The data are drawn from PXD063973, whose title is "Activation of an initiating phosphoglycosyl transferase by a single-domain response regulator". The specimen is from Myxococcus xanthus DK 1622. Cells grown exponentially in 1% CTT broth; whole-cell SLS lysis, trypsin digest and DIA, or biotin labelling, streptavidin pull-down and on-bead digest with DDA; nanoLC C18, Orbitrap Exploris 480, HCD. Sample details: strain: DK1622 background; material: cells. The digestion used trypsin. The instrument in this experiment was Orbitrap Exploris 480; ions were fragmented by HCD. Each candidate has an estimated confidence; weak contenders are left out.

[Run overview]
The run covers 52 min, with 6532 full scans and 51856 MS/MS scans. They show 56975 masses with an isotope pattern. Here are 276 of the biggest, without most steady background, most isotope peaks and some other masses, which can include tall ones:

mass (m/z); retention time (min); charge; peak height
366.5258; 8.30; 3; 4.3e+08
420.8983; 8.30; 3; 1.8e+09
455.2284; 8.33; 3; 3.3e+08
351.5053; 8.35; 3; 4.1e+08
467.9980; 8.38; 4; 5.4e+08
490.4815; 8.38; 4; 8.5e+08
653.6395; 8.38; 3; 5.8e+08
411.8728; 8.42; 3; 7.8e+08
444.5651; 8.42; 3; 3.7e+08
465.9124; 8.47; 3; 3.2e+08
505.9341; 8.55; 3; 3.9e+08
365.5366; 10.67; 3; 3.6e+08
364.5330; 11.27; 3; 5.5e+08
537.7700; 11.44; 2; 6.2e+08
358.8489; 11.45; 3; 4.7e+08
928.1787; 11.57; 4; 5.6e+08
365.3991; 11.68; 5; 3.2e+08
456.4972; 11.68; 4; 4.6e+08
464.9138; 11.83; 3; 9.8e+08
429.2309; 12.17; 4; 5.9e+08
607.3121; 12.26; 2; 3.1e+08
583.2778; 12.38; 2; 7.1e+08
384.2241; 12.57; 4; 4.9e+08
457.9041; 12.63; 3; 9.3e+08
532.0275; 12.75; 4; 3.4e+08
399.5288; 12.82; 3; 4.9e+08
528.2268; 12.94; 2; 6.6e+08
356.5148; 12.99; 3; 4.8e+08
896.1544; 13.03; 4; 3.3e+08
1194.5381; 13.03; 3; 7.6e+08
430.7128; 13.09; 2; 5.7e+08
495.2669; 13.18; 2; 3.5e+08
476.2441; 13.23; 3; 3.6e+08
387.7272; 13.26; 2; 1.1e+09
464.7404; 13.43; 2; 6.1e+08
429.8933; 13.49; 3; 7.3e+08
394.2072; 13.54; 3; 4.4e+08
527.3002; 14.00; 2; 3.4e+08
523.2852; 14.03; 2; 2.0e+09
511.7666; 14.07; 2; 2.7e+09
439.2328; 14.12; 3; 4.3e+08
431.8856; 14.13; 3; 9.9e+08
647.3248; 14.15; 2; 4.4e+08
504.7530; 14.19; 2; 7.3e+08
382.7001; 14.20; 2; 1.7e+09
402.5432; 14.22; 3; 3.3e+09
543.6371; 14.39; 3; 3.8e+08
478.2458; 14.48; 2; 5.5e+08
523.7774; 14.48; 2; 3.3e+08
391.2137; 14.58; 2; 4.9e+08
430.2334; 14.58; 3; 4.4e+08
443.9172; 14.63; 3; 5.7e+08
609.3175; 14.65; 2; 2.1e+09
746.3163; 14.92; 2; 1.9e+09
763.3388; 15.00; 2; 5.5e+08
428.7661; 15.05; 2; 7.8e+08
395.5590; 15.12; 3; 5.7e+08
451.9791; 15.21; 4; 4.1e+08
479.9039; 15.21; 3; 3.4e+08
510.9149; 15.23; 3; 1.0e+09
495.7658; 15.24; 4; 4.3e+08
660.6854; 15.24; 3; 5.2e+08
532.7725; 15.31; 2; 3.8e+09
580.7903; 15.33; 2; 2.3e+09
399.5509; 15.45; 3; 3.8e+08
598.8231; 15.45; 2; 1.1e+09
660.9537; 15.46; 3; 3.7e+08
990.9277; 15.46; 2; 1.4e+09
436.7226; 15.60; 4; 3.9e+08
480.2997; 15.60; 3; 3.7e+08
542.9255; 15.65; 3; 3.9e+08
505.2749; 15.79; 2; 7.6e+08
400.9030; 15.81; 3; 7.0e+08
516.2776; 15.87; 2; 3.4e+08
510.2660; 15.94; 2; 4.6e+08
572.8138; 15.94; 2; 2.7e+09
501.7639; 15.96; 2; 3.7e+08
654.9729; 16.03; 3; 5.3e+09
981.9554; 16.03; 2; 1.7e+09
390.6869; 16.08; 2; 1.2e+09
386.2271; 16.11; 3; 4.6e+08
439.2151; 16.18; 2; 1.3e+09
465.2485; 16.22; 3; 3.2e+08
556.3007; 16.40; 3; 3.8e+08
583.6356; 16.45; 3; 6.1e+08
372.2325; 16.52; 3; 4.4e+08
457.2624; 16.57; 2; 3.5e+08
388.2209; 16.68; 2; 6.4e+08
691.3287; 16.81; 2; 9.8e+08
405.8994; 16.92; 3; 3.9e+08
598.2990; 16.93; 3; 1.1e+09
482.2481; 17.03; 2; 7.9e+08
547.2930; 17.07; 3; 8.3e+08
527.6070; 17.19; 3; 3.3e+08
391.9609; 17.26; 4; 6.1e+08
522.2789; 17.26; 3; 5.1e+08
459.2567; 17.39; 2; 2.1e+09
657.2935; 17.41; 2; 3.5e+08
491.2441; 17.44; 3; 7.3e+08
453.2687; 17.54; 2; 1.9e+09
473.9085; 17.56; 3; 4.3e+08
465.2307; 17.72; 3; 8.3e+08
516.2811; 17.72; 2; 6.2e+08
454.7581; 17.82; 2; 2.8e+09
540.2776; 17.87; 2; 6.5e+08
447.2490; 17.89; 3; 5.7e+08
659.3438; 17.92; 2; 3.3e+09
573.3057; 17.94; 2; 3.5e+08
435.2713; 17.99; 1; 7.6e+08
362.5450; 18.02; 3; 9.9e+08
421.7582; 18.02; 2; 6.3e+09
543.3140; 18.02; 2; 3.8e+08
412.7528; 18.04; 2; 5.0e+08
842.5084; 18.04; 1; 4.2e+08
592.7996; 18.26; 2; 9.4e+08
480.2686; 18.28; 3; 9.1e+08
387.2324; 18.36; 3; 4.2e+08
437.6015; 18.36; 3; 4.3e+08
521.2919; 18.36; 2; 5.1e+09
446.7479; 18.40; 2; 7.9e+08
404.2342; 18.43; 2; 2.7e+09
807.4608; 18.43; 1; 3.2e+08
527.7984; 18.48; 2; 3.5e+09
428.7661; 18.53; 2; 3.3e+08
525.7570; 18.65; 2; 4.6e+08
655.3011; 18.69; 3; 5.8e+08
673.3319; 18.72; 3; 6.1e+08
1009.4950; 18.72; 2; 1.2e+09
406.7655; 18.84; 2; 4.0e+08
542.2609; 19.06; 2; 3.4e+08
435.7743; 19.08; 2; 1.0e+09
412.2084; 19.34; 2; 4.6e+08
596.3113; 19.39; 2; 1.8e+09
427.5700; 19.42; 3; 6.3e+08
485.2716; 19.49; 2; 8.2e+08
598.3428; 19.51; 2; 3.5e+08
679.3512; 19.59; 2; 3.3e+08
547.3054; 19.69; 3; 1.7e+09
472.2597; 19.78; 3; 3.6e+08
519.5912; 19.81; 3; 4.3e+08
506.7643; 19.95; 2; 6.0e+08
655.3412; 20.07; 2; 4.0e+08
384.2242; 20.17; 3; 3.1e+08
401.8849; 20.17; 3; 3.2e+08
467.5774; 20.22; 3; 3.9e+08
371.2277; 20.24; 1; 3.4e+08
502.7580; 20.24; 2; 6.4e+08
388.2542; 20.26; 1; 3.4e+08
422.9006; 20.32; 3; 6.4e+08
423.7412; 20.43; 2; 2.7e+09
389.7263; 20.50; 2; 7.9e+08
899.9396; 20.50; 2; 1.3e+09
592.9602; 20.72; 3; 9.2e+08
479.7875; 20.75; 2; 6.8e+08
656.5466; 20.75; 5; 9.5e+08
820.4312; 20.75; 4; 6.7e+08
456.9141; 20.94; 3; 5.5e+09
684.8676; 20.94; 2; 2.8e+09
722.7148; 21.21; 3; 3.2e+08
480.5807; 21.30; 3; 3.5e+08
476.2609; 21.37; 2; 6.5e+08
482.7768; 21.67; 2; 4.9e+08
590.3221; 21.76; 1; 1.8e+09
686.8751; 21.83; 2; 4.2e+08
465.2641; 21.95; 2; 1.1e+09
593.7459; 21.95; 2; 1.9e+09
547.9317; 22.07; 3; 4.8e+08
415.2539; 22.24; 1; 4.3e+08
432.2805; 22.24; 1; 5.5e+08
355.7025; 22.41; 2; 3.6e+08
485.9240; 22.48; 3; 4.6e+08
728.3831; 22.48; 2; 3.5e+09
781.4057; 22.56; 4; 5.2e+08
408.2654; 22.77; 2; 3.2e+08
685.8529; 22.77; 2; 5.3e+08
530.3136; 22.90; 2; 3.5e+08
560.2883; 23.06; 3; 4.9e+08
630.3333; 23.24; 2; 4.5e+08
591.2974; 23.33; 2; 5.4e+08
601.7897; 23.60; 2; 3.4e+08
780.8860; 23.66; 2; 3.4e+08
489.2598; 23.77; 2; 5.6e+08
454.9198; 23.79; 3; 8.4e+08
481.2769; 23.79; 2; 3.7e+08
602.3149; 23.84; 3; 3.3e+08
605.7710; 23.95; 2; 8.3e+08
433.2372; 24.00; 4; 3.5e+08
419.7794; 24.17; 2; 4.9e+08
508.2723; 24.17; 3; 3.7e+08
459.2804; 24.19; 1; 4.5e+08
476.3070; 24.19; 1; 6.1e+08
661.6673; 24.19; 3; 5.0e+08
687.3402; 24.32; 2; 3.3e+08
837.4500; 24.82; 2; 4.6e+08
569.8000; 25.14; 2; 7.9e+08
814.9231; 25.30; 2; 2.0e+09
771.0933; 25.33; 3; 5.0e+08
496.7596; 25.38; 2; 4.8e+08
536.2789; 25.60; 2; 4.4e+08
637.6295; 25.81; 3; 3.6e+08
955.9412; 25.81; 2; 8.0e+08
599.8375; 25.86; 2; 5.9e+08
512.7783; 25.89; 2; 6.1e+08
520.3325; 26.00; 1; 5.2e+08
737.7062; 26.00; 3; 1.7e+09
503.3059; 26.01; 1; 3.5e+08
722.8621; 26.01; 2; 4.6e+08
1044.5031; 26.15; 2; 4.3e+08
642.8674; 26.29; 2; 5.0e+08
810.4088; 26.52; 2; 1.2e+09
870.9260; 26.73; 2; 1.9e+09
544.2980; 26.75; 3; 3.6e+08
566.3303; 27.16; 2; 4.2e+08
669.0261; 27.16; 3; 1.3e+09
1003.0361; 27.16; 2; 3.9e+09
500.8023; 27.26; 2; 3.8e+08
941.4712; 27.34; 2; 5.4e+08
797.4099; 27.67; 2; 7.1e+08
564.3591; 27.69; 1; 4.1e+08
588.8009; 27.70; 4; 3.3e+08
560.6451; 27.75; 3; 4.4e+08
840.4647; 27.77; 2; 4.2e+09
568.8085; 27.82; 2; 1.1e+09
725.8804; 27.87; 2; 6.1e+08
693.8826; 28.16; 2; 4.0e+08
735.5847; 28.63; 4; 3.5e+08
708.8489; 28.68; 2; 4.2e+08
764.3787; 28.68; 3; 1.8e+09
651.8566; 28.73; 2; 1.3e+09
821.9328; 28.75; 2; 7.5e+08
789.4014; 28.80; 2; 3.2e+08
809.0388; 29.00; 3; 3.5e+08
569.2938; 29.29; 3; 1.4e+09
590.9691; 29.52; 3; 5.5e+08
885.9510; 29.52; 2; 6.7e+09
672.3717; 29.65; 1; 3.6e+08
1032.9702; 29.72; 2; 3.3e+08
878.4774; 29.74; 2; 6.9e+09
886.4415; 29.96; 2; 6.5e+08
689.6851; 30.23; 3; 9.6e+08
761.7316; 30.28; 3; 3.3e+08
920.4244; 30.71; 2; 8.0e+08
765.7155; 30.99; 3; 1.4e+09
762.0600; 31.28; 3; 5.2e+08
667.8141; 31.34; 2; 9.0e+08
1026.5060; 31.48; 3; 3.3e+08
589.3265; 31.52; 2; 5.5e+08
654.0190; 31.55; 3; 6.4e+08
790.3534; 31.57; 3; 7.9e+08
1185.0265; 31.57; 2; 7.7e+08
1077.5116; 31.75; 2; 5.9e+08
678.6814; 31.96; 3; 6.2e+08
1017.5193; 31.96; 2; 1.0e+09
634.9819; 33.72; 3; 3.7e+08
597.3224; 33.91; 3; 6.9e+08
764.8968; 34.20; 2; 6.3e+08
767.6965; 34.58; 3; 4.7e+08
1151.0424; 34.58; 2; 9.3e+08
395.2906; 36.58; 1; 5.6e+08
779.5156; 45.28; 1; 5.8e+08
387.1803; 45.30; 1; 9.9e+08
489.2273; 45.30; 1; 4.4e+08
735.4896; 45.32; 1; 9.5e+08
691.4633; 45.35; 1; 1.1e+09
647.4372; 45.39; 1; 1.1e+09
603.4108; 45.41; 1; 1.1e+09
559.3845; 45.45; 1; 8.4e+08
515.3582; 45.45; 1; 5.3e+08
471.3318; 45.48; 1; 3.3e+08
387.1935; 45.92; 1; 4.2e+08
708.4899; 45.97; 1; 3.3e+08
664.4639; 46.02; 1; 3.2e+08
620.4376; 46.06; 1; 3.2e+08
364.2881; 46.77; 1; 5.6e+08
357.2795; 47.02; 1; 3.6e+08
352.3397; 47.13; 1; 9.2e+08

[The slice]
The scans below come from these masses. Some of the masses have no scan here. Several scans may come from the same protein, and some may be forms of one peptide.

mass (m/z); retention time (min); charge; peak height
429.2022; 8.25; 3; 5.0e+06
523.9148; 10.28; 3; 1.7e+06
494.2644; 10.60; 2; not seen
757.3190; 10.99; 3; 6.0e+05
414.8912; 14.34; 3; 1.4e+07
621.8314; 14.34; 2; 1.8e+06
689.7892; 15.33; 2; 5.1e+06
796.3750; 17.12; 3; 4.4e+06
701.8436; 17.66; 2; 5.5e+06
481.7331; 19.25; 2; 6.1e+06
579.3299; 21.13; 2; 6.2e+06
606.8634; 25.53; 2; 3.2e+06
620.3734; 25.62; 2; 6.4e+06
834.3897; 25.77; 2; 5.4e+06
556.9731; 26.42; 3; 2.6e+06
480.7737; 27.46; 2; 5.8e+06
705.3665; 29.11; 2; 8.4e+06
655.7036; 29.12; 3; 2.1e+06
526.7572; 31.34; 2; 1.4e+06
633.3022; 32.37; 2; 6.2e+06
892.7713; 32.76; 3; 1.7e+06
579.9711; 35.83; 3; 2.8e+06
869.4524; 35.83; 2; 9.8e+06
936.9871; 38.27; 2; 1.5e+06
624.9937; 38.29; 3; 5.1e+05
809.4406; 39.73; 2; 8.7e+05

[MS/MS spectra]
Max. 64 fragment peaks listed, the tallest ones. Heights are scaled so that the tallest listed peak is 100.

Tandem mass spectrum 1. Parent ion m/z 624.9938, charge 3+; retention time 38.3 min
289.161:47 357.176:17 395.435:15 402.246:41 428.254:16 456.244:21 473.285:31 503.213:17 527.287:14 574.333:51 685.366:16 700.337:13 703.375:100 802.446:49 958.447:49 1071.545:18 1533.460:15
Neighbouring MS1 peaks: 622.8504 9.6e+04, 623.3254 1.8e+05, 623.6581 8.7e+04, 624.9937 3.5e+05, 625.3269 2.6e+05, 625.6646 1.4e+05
Sequences that fit:
* AGIDVSTAQDLVETALGGR 0.99
Protein: Heavy metal efflux pump, CzcA family (MXAN_7437, Q1CVN1)
Peaks accounted for:
703.375: y7
574.333: y6
802.446: y8
958.447: b10
289.161: y3
402.246: y4
473.285: y5
456.244: b5
1071.545: b11
357.176: b4
685.366: y7-H2O
428.254: a5

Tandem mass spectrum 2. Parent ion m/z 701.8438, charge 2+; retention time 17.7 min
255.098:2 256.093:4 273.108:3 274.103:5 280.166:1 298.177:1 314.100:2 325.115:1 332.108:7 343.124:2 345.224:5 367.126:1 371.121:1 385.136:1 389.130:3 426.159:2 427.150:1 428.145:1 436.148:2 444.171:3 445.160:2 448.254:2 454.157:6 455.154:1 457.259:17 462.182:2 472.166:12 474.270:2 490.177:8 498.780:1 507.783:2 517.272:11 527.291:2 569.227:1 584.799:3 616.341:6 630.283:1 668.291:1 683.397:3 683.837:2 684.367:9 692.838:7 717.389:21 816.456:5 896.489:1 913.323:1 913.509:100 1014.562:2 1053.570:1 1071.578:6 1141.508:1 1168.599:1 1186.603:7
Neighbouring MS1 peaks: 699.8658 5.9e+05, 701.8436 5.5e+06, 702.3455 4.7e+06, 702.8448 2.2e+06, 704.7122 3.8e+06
Sequences that fit:
* SEDGTPVTVGDVAR 0.99
Protein: Heavy metal efflux pump, CzcA family (MXAN_7437, Q1CVN1)
Peaks accounted for:
913.509: y9
717.389: y7
457.259: y9^2+
472.166: b5-H2O
517.272: y5
490.177: b5
1186.603: y12
332.108: b3
692.838: precursor-H2O^2+
616.341: y6
1071.578: y11
274.103: int(DGT)
345.224: y3
816.456: y8
256.093: int(DGT-H2O)
389.130: b4
584.799: y12-H2O^2+
462.182: a5
527.291: y11-H2O^2+
1014.562: y10
448.254: y9-H2O^2+
314.100: b3-H2O
507.783: y10^2+
1168.599: y12-H2O
668.291: b7-H2O
896.489: y9-NH3
298.177: int(TPV)
280.166: int(TPV-H2O)
1053.570: y11-H2O
498.780: y10-H2O^2+
371.121: b4-H2O

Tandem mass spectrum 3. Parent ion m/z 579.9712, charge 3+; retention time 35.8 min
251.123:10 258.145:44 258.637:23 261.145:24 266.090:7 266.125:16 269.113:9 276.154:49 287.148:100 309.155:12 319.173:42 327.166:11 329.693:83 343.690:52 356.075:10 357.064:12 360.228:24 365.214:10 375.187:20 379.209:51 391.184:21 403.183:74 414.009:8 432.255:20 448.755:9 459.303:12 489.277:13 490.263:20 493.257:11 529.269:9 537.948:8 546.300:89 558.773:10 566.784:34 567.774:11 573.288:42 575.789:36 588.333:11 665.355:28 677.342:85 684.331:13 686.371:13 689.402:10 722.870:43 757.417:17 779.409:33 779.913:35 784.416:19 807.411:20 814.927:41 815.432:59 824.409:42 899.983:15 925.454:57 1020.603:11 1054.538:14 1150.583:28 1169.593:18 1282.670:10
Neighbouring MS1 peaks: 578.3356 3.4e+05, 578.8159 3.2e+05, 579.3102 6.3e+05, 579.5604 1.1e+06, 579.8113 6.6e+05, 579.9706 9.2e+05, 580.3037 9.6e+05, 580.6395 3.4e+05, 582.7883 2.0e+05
Sequences that fit:
* VLFVEPQTFMNLSGR 0.99
Protein: Peptidyl-tRNA hydrolase (pth, Q1D292)
Peaks accounted for:
546.300: y5
677.342: y6
925.454: y8
258.145: int(LSG)
824.409: y7
319.173: y3
575.789: y10^2+
566.784: y10-H2O^2+
1150.583: y10
360.228: b3
432.255: y4
309.155: int(PQT-H2O)
459.303: b4
327.166: int(PQT)
588.333: b5
529.269: y5-NH3
Probable second peptide in the scan: HGAHLGIALDGDADRLIVVDEK, 4+, precursor 579.31. Ions: b3 266.125, y2 276.154, y3 391.184, b4 403.183, b6 573.288, b7 686.371

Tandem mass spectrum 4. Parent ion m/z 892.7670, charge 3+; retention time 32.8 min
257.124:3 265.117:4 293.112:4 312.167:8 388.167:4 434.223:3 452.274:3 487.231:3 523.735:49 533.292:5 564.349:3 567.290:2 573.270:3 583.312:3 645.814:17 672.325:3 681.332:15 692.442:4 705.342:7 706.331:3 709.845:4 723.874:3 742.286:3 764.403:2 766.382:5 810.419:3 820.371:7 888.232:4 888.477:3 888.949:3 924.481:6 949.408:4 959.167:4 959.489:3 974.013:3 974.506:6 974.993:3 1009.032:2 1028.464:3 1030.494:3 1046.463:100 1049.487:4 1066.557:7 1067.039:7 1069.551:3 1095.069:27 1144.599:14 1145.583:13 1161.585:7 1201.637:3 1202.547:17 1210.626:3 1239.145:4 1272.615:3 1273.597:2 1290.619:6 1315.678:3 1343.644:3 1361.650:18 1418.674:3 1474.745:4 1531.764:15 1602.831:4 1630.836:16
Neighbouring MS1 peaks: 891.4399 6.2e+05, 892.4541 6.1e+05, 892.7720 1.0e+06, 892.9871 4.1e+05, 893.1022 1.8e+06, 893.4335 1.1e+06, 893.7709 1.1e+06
Sequences that fit:
* EYLDELREIEAIGVPEDGDVESAK 0.99
Protein: Beta-ketoacyl synthase family protein (MXAN_5868, Q1D018)
Peaks accounted for:
1046.463: y10
523.735: y10^2+
1361.650: b11
645.814: b10^2+
1202.547: y12
1630.836: b14
1531.764: b13
681.332: b11^2+
820.371: y8
705.342: y7
1161.585: b9
1290.619: b10
766.382: b13^2+
533.292: y5
1474.745: b12
949.408: y9
1602.831: a14
265.117: a2
293.112: b2
1272.615: b10-H2O
1028.464: y10-H2O
573.270: y11^2+
434.223: y4
672.325: b11-H2O^2+
1030.494: b8-H2O
1343.644: b11-H2O
1273.597: b10-NH3

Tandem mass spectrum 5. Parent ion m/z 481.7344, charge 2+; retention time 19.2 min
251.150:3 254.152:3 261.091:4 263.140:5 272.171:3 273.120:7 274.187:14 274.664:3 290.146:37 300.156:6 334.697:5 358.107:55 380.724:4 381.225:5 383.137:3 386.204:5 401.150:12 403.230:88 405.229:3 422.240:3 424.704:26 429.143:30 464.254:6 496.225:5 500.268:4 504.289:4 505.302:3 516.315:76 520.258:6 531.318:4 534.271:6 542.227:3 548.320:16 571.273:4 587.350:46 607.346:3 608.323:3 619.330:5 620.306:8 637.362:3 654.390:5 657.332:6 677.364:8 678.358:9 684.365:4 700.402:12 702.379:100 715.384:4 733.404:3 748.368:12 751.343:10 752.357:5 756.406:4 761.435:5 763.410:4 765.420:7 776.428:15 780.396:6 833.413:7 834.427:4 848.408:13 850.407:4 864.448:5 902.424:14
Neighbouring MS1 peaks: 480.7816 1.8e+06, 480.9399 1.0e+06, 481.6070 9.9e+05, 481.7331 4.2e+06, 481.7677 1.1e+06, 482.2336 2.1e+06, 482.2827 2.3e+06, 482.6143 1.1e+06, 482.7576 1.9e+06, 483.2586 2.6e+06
Sequences that fit:
* EMDALIDR 0.99
Protein: Peptidyl-tRNA hydrolase (pth, Q1D292)
Peaks accounted for:
702.379: y6
403.230: y3
516.315: y4
358.107: b3-H2O
587.350: y5
290.146: y2
429.143: b4-H2O
833.413: y7
273.120: y2-NH3
300.156: int(DAL)
386.204: y3-NH3
261.091: b2
684.365: y6-H2O
542.227: b5-H2O

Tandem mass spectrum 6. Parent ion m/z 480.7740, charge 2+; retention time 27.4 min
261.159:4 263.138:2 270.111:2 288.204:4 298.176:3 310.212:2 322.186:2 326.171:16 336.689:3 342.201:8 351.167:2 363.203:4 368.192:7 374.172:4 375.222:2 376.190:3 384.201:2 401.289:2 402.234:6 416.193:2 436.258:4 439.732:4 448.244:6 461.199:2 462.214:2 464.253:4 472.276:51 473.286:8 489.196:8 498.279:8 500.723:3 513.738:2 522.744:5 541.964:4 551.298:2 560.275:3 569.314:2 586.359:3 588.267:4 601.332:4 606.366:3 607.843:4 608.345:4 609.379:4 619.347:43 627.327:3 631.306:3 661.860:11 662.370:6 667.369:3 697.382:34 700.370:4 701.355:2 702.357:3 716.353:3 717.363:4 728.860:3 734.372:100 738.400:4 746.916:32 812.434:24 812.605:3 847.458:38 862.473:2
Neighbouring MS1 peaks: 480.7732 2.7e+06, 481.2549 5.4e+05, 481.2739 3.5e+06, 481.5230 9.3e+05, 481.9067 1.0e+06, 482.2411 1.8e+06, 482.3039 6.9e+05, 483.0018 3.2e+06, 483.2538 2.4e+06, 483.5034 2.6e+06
Sequences that fit:
* LLDFPEVK 0.99
Protein: Heavy metal efflux pump, CzcA family (MXAN_7437, Q1CVN1)
Peaks accounted for:
734.372: y6
472.276: y4
619.347: y5
847.458: y7
326.171: int(PEV)
342.201: b3
489.196: int(DFPE)
374.172: int(FPE)
601.332: y5-H2O
716.353: y6-H2O
375.222: y3

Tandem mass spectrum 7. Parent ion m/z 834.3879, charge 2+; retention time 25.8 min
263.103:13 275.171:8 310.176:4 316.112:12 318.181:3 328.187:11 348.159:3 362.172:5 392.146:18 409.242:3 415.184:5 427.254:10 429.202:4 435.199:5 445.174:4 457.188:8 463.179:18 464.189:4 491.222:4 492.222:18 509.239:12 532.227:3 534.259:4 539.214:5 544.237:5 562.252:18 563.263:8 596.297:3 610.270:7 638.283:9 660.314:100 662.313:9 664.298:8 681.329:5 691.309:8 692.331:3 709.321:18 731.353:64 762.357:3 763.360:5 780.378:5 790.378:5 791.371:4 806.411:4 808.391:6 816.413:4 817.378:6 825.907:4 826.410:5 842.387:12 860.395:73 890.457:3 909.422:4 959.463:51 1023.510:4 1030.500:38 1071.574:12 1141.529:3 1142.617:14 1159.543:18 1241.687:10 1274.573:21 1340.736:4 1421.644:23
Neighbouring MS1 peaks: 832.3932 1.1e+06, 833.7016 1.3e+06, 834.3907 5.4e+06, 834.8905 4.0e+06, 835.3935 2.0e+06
Sequences that fit:
* FVFDEAVEAPAGC[Carbamidomethyl]AGK 0.99
Protein: Beta-ketoacyl synthase family protein (MXAN_5868, Q1D018)
Peaks accounted for:
660.314: y7
860.395: y9
731.353: y8
959.463: y10
1030.500: y11
1421.644: y14
1274.573: y13
392.146: int(FDE)
1159.543: y12
492.222: y5
709.321: b6
263.103: int(FD)
842.387: y9-H2O
316.112: int(DEA)
509.239: b4
638.283: b5
563.263: y6
457.188: int(PAGC[Carbamidomethyl]A)
691.309: b6-H2O
275.171: y3
808.391: b7
415.184: int(DEAV)
681.329: a6
790.378: b7-H2O
435.199: y4
362.172: int(VFD)
429.202: int(EAVE)
1141.529: y12-H2O

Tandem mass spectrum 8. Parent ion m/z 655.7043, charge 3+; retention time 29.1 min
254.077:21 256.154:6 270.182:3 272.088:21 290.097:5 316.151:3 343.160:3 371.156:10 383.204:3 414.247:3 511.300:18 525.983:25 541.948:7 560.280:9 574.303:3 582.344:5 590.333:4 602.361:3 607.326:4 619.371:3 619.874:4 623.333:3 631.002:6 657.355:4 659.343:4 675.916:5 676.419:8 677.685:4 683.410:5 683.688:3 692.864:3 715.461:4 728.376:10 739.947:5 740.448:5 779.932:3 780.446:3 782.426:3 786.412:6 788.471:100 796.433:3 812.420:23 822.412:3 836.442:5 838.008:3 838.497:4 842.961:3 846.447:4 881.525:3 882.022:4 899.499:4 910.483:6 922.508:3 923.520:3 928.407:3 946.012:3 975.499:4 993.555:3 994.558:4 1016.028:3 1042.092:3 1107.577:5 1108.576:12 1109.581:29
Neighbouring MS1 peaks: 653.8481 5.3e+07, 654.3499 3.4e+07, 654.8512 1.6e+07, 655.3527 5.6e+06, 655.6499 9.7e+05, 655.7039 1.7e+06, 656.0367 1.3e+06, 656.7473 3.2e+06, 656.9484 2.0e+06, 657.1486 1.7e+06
Sequences that fit:
* DSSVPQLQVVLDRPALAR isolated at M+1 0.90
Protein: Heavy metal efflux pump, CzcA family (MXAN_7437, Q1CVN1)
Peaks accounted for:
788.471: y14^2+
272.088: b3-H2O
371.156: b4-H2O
676.419: y12^2+ M+1
675.916: y12^2+
740.448: y13^2+ M+1
290.097: b3
739.947: y13^2+
882.022: y16^2+ M+1
619.874: y11^2+ M+1
881.525: y16^2+
619.371: y11^2+
780.446: y7-H2O
838.008: y15^2+

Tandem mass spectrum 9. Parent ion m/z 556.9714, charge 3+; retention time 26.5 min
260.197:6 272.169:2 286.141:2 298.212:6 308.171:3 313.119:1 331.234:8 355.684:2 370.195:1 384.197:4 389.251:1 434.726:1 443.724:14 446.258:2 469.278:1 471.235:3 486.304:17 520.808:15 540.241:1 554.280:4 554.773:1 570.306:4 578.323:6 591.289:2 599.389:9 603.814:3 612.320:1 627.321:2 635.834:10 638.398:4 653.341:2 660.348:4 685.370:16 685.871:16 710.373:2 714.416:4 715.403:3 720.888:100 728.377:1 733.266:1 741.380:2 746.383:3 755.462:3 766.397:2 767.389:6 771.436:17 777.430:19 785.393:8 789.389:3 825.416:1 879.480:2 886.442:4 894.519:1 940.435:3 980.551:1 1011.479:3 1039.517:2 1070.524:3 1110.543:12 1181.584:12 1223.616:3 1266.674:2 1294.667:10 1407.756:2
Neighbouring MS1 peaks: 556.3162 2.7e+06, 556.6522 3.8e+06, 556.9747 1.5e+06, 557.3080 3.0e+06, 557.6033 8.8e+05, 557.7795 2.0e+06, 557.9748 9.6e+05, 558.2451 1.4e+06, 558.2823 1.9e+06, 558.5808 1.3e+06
Sequences that fit:
* AHVYVGTGLGDLPTIR 0.99
Protein: Beta-ketoacyl synthase family protein (MXAN_5868, Q1D018)
Peaks accounted for:
771.436: y7
486.304: y4
599.389: y5
785.393: b8
767.389: b8-H2O
714.416: y6
384.197: b8-H2O^2+
570.306: b5
308.171: b3
471.235: b4
1070.524: b11
355.684: b7-H2O^2+
286.141: int(LGD)
627.321: b6
728.377: b7
469.278: y4-NH3
389.251: y3

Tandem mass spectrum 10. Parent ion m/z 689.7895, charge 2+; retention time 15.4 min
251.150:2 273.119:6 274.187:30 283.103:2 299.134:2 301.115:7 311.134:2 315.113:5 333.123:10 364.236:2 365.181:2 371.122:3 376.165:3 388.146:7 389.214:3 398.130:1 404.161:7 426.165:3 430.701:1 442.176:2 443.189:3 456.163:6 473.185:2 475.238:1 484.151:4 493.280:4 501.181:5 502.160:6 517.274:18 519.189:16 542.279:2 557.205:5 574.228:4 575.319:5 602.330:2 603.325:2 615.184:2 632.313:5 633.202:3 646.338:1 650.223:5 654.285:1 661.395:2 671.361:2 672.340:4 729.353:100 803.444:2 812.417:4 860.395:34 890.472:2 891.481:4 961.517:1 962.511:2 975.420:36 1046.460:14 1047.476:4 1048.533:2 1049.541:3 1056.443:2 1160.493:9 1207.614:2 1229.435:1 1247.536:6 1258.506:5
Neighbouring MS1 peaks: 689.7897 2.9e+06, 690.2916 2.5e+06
Sequences that fit:
* MSNADMPDGADVR 0.99
Protein: Heavy metal efflux pump, CzcA family (MXAN_7437, Q1CVN1)
Peaks accounted for:
729.353: y7
975.420: y9
860.395: y8
274.187: y2
517.274: y5
519.189: b5
1046.460: y10
333.123: b3
1160.493: y11
388.146: int(SNAD)
301.115: int(NAD)
404.161: b4
502.160: b5-NH3
273.119: int(SNA)
1247.536: y12
315.113: b3-H2O
501.181: b5-H2O
650.223: b6
376.165: a4
633.202: b6-NH3
389.214: y3
365.181: y7^2+
430.701: y8^2+

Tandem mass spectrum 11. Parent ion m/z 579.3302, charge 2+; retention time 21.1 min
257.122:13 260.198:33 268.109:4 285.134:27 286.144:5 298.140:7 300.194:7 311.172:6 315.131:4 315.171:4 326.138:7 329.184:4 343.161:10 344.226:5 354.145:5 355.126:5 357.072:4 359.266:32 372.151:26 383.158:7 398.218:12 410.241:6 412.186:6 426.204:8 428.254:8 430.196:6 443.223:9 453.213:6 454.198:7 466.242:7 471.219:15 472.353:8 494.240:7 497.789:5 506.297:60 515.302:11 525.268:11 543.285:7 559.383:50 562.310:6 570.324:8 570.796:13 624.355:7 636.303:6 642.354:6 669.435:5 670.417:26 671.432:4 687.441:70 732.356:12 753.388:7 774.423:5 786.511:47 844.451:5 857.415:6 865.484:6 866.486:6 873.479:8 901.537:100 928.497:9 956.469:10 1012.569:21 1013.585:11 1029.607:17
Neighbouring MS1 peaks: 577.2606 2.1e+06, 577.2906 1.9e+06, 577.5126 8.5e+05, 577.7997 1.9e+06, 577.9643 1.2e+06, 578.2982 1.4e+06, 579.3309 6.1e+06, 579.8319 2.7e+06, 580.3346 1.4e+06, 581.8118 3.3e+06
Sequences that fit:
* GAQDVQSIVLK 0.99
Protein: Heavy metal efflux pump, CzcA family (MXAN_7437, Q1CVN1)
Peaks accounted for:
901.537: y8
687.441: y6
506.297: y9-H2O^2+
559.383: y5
786.511: y7
260.198: y2
359.266: y3
372.151: b4
670.417: y6-NH3
1012.569: y9-NH3
471.219: b5
257.122: b3
515.302: y9^2+
343.161: int(QDV)
443.223: a5
472.353: y4
428.254: int(VQSI)
570.324: precursor-H2O^2+
454.198: b5-NH3
300.194: int(SIV)
453.213: b5-H2O
311.172: int(QSI-H2O)
430.196: int(DVQS)
354.145: b4-H2O
669.435: y6-H2O
344.226: y6^2+
355.126: b4-NH3
315.131: int(AQD)
329.184: int(QSI)

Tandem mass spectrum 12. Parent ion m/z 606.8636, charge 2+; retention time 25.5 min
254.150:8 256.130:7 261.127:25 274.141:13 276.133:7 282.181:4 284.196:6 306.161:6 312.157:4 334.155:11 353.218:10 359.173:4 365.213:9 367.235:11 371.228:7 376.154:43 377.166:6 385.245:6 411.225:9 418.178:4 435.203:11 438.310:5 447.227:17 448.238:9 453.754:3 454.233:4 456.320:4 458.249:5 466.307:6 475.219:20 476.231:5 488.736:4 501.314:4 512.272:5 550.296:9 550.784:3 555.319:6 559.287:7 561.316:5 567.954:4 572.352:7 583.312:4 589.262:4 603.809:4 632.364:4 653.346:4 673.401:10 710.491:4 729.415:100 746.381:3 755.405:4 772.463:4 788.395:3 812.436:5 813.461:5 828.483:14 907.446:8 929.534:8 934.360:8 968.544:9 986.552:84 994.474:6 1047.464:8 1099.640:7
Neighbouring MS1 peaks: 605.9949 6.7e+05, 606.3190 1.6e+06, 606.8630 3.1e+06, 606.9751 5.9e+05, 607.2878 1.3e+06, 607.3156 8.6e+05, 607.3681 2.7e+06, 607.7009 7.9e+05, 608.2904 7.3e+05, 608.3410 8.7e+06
Sequences that fit:
* LLGTVPALTEAK 0.99
Protein: Uncharacterized protein (MXAN_0027, Q1DGB3)
Peaks accounted for:
729.415: y7
986.552: y10
828.483: y8
367.235: b4-H2O
448.238: y4
968.544: y10-H2O
365.213: y7^2+
929.534: y9
371.228: int(LGTV)
1099.640: y11
284.196: b3
466.307: b5-H2O
385.245: b4
512.272: int(PALTE)
561.316: y5
583.312: int(PALTEA)
632.364: y6
282.181: int(PAL)

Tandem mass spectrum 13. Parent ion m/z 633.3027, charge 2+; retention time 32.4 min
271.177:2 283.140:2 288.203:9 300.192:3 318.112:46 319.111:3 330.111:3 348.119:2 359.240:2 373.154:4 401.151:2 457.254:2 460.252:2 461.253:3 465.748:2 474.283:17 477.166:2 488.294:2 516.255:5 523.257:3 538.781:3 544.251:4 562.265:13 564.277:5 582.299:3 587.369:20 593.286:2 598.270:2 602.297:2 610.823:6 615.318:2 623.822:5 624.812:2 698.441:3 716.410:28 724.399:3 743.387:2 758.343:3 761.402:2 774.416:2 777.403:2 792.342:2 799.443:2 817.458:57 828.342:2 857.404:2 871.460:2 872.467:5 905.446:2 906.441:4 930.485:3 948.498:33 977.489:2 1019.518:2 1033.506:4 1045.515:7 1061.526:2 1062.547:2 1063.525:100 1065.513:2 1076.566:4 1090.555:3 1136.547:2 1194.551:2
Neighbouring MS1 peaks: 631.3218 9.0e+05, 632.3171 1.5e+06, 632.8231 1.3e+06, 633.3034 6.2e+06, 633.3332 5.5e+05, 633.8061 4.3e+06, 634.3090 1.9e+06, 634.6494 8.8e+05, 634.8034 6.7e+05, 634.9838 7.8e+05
Sequences that fit:
* AMDMTELWIR 0.70
* AMDMTEIWIR 0.30
Protein: Peptidyl-tRNA hydrolase (pth, Q1D292)
Peaks accounted for, taking the likeliest candidate:
1063.525: y8
817.458: y6
318.112: b3
948.498: y7
716.410: y5
587.369: y4
474.283: y3
288.203: y2
1045.515: y8-H2O
523.257: y8-H2O^2+
930.485: y7-H2O
799.443: y6-H2O
457.254: y3-NH3
465.748: y7-H2O^2+
477.166: int(DMTE)
271.177: y2-NH3

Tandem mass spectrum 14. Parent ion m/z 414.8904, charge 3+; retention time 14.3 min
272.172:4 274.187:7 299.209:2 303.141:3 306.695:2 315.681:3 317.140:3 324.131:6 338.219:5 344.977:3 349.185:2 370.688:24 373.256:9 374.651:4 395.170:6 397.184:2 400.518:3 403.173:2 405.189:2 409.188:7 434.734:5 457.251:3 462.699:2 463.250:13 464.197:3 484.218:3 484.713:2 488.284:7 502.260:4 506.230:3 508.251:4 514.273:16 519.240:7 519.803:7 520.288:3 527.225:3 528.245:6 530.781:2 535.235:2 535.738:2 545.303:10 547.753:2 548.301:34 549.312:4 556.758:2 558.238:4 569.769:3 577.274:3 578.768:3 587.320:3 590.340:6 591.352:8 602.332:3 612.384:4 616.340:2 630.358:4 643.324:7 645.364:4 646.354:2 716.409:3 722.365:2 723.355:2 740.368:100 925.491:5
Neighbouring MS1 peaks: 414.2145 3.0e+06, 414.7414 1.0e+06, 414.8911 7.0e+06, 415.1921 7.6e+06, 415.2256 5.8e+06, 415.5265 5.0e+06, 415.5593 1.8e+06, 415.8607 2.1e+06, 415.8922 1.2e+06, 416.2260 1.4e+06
Sequences that fit:
* FGIGKPEGPNAR 0.99
Protein: Peptidyl-tRNA hydrolase (pth, Q1D292)
Peaks accounted for:
740.368: y7
548.301: y11^2+
370.688: y7^2+
514.273: y5
463.250: y9^2+
643.324: y6
925.491: y9
434.734: y8^2+
457.251: y4
723.355: y7-NH3
722.365: y7-H2O
299.209: int(IGK)
Probable second peptide in the scan: DAHALSTGDVVR, 3+, precursor 414.21. Ions: y2 274.187, b3 324.131, y3 373.256, b4 395.170, y4 488.284, b5 508.251, y5 545.303, y6 646.354

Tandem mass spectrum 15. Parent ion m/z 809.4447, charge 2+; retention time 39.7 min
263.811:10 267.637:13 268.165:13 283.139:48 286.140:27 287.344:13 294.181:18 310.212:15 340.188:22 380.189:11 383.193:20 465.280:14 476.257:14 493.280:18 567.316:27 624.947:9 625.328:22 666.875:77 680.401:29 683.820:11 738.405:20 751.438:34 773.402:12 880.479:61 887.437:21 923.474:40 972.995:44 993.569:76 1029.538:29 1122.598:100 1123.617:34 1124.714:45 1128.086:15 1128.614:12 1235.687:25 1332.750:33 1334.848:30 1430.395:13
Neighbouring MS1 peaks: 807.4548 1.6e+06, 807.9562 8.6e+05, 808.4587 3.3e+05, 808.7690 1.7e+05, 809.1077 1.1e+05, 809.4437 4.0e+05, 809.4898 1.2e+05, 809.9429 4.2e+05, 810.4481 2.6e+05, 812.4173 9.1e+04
Sequences that fit:
* LGDPIELEALSSVFK 0.90
Protein: Non-ribosomal peptide synthase/polyketide synthase Ta1 (MXAN_3935, Q1D5F8)
Peaks accounted for:
1122.598: y10
666.875: y12^2+
993.569: y9
880.479: y8
751.438: y7
1332.750: y12
680.401: y6
567.316: y5
286.140: b3
1235.687: y11
340.188: int(PIE)
625.328: b6
738.405: b7
383.193: b4
294.181: y2

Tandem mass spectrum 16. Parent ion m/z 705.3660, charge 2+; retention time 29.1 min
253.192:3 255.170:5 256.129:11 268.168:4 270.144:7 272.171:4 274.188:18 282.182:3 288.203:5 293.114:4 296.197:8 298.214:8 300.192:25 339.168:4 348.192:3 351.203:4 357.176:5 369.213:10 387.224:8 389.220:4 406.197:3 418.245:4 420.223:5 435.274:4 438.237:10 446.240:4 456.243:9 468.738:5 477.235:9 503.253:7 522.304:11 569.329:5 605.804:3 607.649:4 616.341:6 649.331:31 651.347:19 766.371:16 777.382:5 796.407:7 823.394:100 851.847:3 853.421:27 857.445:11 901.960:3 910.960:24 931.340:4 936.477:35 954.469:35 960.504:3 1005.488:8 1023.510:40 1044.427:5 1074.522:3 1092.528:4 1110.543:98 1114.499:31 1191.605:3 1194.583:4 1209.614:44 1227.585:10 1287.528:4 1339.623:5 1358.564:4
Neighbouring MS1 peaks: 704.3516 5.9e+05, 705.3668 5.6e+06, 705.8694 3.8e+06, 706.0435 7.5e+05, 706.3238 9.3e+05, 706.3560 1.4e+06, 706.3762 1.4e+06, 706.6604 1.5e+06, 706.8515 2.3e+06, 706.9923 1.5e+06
Sequences that fit:
* SIVSSLGDESFIR 0.99
Protein: Peptidyl-tRNA hydrolase (pth, Q1D292)
Peaks accounted for:
823.394: y7
1110.543: y10
1209.614: y11
1023.510: y9
936.477: y8
300.192: b3
651.347: y5
766.371: y6
522.304: y4
369.213: b4-H2O
456.243: b5-H2O
477.235: int(ESFI)
387.224: b4
503.253: y9-H2O^2+
468.738: y8^2+
569.329: b6-H2O
288.203: y2
1092.528: y10-H2O
435.274: y3
418.245: y3-NH3
348.192: int(SFI)
282.182: b3-H2O
1191.605: y11-H2O
Probable second peptide in the scan: ALLC[Carbamidomethyl]TGFPYDVR, 2+, precursor 706.35. Ions: y2 274.188, b3 298.214, y5 649.331, y7 853.421, y8 954.469, y9 1114.499, y10 1227.585

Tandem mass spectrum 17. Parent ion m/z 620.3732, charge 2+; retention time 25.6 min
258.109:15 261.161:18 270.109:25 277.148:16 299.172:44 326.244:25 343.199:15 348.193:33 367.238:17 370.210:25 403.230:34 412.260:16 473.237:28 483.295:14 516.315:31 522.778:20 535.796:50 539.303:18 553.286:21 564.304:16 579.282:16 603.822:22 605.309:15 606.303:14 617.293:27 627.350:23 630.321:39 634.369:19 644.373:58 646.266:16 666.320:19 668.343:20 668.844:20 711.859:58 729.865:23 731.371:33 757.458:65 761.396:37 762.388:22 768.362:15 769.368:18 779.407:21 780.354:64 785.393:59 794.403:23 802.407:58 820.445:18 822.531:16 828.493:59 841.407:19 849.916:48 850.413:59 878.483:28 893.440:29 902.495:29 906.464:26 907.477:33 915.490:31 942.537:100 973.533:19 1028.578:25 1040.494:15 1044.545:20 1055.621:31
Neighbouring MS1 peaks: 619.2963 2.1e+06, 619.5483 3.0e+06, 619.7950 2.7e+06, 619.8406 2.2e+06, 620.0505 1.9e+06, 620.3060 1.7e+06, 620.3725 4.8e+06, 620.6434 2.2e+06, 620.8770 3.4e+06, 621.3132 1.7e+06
Sequences that fit:
* LAINAIQLGQAK 0.99
Protein: Beta-ketoacyl synthase family protein (MXAN_5868, Q1D018)
Peaks accounted for:
942.537: y9
757.458: y7
828.493: y8
644.373: y6
299.172: int(AIN)
403.230: y4
516.315: y5
1055.621: y10
370.210: int(AINA)
627.350: y6-NH3
412.260: b4
483.295: b5
Probable second peptide in the scan: LVLLATPAEASR, 2+, precursor 620.87. Ions: b3 326.244, y6 630.321, y7 731.371, y8 802.407, y9 915.490, y10 1028.578

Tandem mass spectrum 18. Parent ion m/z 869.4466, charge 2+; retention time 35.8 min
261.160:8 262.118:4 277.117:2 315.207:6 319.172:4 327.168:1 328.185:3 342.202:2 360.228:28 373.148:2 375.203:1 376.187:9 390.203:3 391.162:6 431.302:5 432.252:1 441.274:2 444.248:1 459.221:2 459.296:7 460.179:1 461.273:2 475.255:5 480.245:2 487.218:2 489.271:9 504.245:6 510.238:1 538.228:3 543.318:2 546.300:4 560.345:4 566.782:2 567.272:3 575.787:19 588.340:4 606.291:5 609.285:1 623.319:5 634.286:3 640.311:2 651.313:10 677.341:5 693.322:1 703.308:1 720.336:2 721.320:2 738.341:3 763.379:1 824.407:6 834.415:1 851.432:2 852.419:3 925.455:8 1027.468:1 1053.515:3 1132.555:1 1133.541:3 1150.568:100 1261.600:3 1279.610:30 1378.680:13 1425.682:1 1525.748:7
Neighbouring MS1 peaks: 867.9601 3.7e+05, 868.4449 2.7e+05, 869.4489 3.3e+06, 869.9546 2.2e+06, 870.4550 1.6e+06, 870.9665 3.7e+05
The same neutral mass as scan 3, in a different charge state and at about the same time. Recurring here: scan 3's y3, y4, y5, y6, y7, y8, y10 and y10^2+.
Sequences that fit:
* VLFVEPQTFMNLSGR 0.90
Protein: Peptidyl-tRNA hydrolase (pth, Q1D292)
Peaks accounted for:
1150.568: y10
1279.610: y11
360.228: b3
575.787: y10^2+
1378.680: y12
376.187: int(FVE)
489.271: int(LFVE)
925.455: y8
261.160: int(LF)
1525.748: y13
459.296: b4
824.407: y7
677.341: y6
431.302: a4
588.340: b5
319.172: y3
546.300: y5
560.345: a5
1053.515: y9
567.272: y10-NH3^2+
1133.541: y10-NH3
1261.600: y11-H2O
566.782: y10-H2O^2+
640.311: y11^2+
432.252: y4
1132.555: y10-H2O
327.168: int(PQT)
763.379: y13^2+

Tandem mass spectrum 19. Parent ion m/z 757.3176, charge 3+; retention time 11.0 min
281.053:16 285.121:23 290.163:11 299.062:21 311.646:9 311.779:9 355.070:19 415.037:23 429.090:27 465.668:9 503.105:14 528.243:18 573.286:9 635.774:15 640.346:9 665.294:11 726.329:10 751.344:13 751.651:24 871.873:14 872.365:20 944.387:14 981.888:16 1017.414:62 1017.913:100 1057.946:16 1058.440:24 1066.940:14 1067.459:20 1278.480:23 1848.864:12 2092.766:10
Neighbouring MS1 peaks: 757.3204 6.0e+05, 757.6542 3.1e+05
Sequences that fit:
* HVASTGSRDDEDEDLDSGVEH 0.90
Protein: Heavy metal efflux pump, CzcA family (MXAN_7437, Q1CVN1)
Peaks accounted for:
1017.913: y19^2+ M+1
1017.414: y19^2+
751.651: precursor-NH3^3+
1058.440: y20-NH3^2+
285.121: y2
528.243: y5
1057.946: b20^2+
981.888: y18^2+
635.774: b12^2+
871.873: b16^2+
1066.940: y20^2+
290.163: b3-H2O
311.646: b7-H2O^2+

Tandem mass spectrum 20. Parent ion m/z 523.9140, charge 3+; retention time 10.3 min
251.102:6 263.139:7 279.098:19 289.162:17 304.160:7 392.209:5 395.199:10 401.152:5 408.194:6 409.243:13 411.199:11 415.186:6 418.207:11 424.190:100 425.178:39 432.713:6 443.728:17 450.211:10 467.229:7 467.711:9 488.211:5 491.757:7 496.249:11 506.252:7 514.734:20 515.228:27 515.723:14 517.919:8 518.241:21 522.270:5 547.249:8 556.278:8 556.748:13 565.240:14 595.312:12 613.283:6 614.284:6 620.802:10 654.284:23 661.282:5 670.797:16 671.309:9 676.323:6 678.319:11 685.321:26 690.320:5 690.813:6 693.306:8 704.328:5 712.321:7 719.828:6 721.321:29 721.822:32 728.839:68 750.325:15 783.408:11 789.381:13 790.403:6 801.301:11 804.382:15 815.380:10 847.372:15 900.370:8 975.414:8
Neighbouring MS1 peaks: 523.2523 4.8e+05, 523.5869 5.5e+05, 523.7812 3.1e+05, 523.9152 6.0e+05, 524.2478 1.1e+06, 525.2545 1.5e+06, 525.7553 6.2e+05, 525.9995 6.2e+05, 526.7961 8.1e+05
Sequences that fit: unknown

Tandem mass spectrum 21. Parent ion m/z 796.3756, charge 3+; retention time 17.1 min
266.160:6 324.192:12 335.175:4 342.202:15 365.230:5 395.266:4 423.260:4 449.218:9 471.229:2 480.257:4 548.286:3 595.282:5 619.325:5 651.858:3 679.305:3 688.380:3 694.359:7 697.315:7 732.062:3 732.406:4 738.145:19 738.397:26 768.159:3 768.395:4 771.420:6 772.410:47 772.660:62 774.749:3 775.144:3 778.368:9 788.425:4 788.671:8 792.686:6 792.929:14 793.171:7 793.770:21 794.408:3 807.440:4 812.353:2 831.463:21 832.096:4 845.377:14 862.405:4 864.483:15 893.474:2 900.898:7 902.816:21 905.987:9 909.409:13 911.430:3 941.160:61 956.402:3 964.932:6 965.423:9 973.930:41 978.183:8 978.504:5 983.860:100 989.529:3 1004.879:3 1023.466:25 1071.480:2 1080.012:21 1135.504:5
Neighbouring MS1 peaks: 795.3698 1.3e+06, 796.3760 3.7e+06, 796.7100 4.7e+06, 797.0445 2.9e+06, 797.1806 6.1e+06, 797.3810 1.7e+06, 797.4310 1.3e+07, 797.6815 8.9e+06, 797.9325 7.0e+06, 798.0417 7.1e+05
Sequences that fit:
* EVLVEQGRPEDGTDNEAVNMGK 0.99
Protein: Heavy metal efflux pump, CzcA family (MXAN_7437, Q1CVN1)
Peaks accounted for:
973.930: y18^2+
1023.466: y19^2+
1080.012: y20^2+
342.202: b3
845.377: y16^2+
909.409: y17^2+
324.192: b3-H2O
965.423: y18-NH3^2+
449.218: y4
900.898: y17-NH3^2+
964.932: y18-H2O^2+
619.325: y6
1135.504: y11
335.175: y3
423.260: b4-H2O
862.405: y8
548.286: y5
471.229: int(EQGR)

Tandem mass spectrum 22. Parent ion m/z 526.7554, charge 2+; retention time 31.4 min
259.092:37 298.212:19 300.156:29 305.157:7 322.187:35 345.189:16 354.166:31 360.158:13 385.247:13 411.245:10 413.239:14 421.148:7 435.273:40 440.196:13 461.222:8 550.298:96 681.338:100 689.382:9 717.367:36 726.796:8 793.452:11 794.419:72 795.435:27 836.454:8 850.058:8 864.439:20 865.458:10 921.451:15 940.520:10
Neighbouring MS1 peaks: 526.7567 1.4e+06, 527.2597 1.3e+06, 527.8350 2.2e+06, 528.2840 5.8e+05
Sequences that fit:
* EELMDIFR 0.99
Protein: Uncharacterized protein (MXAN_2499, Q1D9F5)
Peaks accounted for:
681.338: y5
550.298: y4
794.419: y6
435.273: y3
259.092: b2
322.187: y2
354.166: b3-H2O
360.158: int(LMD)
305.157: y2-NH3

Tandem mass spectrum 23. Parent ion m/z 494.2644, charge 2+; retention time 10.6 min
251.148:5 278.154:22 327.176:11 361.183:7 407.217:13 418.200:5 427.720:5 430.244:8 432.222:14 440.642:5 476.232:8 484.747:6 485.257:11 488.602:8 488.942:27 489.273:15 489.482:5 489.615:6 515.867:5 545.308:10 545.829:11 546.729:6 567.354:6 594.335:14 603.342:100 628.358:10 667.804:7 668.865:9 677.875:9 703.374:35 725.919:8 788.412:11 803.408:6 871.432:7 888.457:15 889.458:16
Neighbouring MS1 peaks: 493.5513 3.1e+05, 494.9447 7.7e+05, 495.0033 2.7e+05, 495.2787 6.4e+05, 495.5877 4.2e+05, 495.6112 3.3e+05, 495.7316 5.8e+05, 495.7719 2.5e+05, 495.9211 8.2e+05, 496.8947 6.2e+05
Sequences that fit:
* VGQGTLAGER 0.99
Protein: Peptidyl-tRNA hydrolase (pth, Q1D292)
Peaks accounted for:
703.374: y7
889.458: y9 M+1
888.457: y9
432.222: y4
407.217: y8-H2O^2+
485.257: precursor-H2O^2+
545.308: y5
871.432: y9-NH3
361.183: y3

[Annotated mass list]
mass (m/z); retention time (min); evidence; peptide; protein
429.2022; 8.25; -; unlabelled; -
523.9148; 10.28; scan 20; unlabelled; -
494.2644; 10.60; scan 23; VGQGTLAGER; pth
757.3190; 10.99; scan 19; HVASTGSRDDEDEDLDSGVEH; Heavy metal efflux pump, CzcA family (Q1CVN1)
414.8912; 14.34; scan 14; FGIGKPEGPNAR; pth
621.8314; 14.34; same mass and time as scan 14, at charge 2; FGIGKPEGPNAR; pth
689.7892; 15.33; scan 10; MSNADMPDGADVR; Heavy metal efflux pump, CzcA family (Q1CVN1)
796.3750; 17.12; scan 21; EVLVEQGRPEDGTDNEAVNMGK; Heavy metal efflux pump, CzcA family (Q1CVN1)
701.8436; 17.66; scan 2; SEDGTPVTVGDVAR; Heavy metal efflux pump, CzcA family (Q1CVN1)
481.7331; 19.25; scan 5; EMDALIDR; pth
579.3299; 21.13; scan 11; GAQDVQSIVLK; Heavy metal efflux pump, CzcA family (Q1CVN1)
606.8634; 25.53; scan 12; LLGTVPALTEAK; Uncharacterized protein (Q1DGB3)
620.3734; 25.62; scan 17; LAINAIQLGQAK; Beta-ketoacyl synthase family protein (Q1D018)
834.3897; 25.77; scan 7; FVFDEAVEAPAGC[Carbamidomethyl]AGK; Beta-ketoacyl synthase family protein (Q1D018)
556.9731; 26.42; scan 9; AHVYVGTGLGDLPTIR; Beta-ketoacyl synthase family protein (Q1D018)
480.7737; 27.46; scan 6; LLDFPEVK; Heavy metal efflux pump, CzcA family (Q1CVN1)
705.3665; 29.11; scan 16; SIVSSLGDESFIR; pth
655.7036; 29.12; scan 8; DSSVPQLQVVLDRPALAR isolated at M+1; Heavy metal efflux pump, CzcA family (Q1CVN1)
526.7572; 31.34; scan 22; EELMDIFR; Uncharacterized protein (Q1D9F5)
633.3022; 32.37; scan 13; AMDMTELWIR (I or L uncertain); pth
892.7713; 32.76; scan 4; EYLDELREIEAIGVPEDGDVESAK; Beta-ketoacyl synthase family protein (Q1D018)
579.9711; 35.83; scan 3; VLFVEPQTFMNLSGR; pth
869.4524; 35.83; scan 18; VLFVEPQTFMNLSGR; pth
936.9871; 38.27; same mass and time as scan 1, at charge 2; AGIDVSTAQDLVETALGGR; Heavy metal efflux pump, CzcA family (Q1CVN1)
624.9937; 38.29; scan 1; AGIDVSTAQDLVETALGGR; Heavy metal efflux pump, CzcA family (Q1CVN1)
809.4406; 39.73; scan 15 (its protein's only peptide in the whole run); LGDPIELEALSSVFK; Non-ribosomal peptide synthase/polyketide synthase Ta1 (Q1D5F8) (rests on one peptide)

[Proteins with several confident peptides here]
- Scans 1, 2, 6, 8, 10, 11, 19 and 21: 8 peptides of Heavy metal efflux pump, CzcA family (MXAN_7437, Q1CVN1). These scans cover residues 114-126, 235-259, 584-613, 707-743 and 1020-1040 of its 1057 residues.
- Scans 3, 5, 13, 14, 16, 18 and 23: 6 peptides of Peptidyl-tRNA hydrolase (pth, Q1D292). These scans cover residues 46-70, 116-128, 131-142 and 160-177 of its 191 residues.
- Scans 4, 7, 9 and 17: 4 peptides of Beta-ketoacyl synthase family protein (MXAN_5868, Q1D018). These scans cover residues 108-123, 194-217, 287-298 and 488-503 of its 522 residues.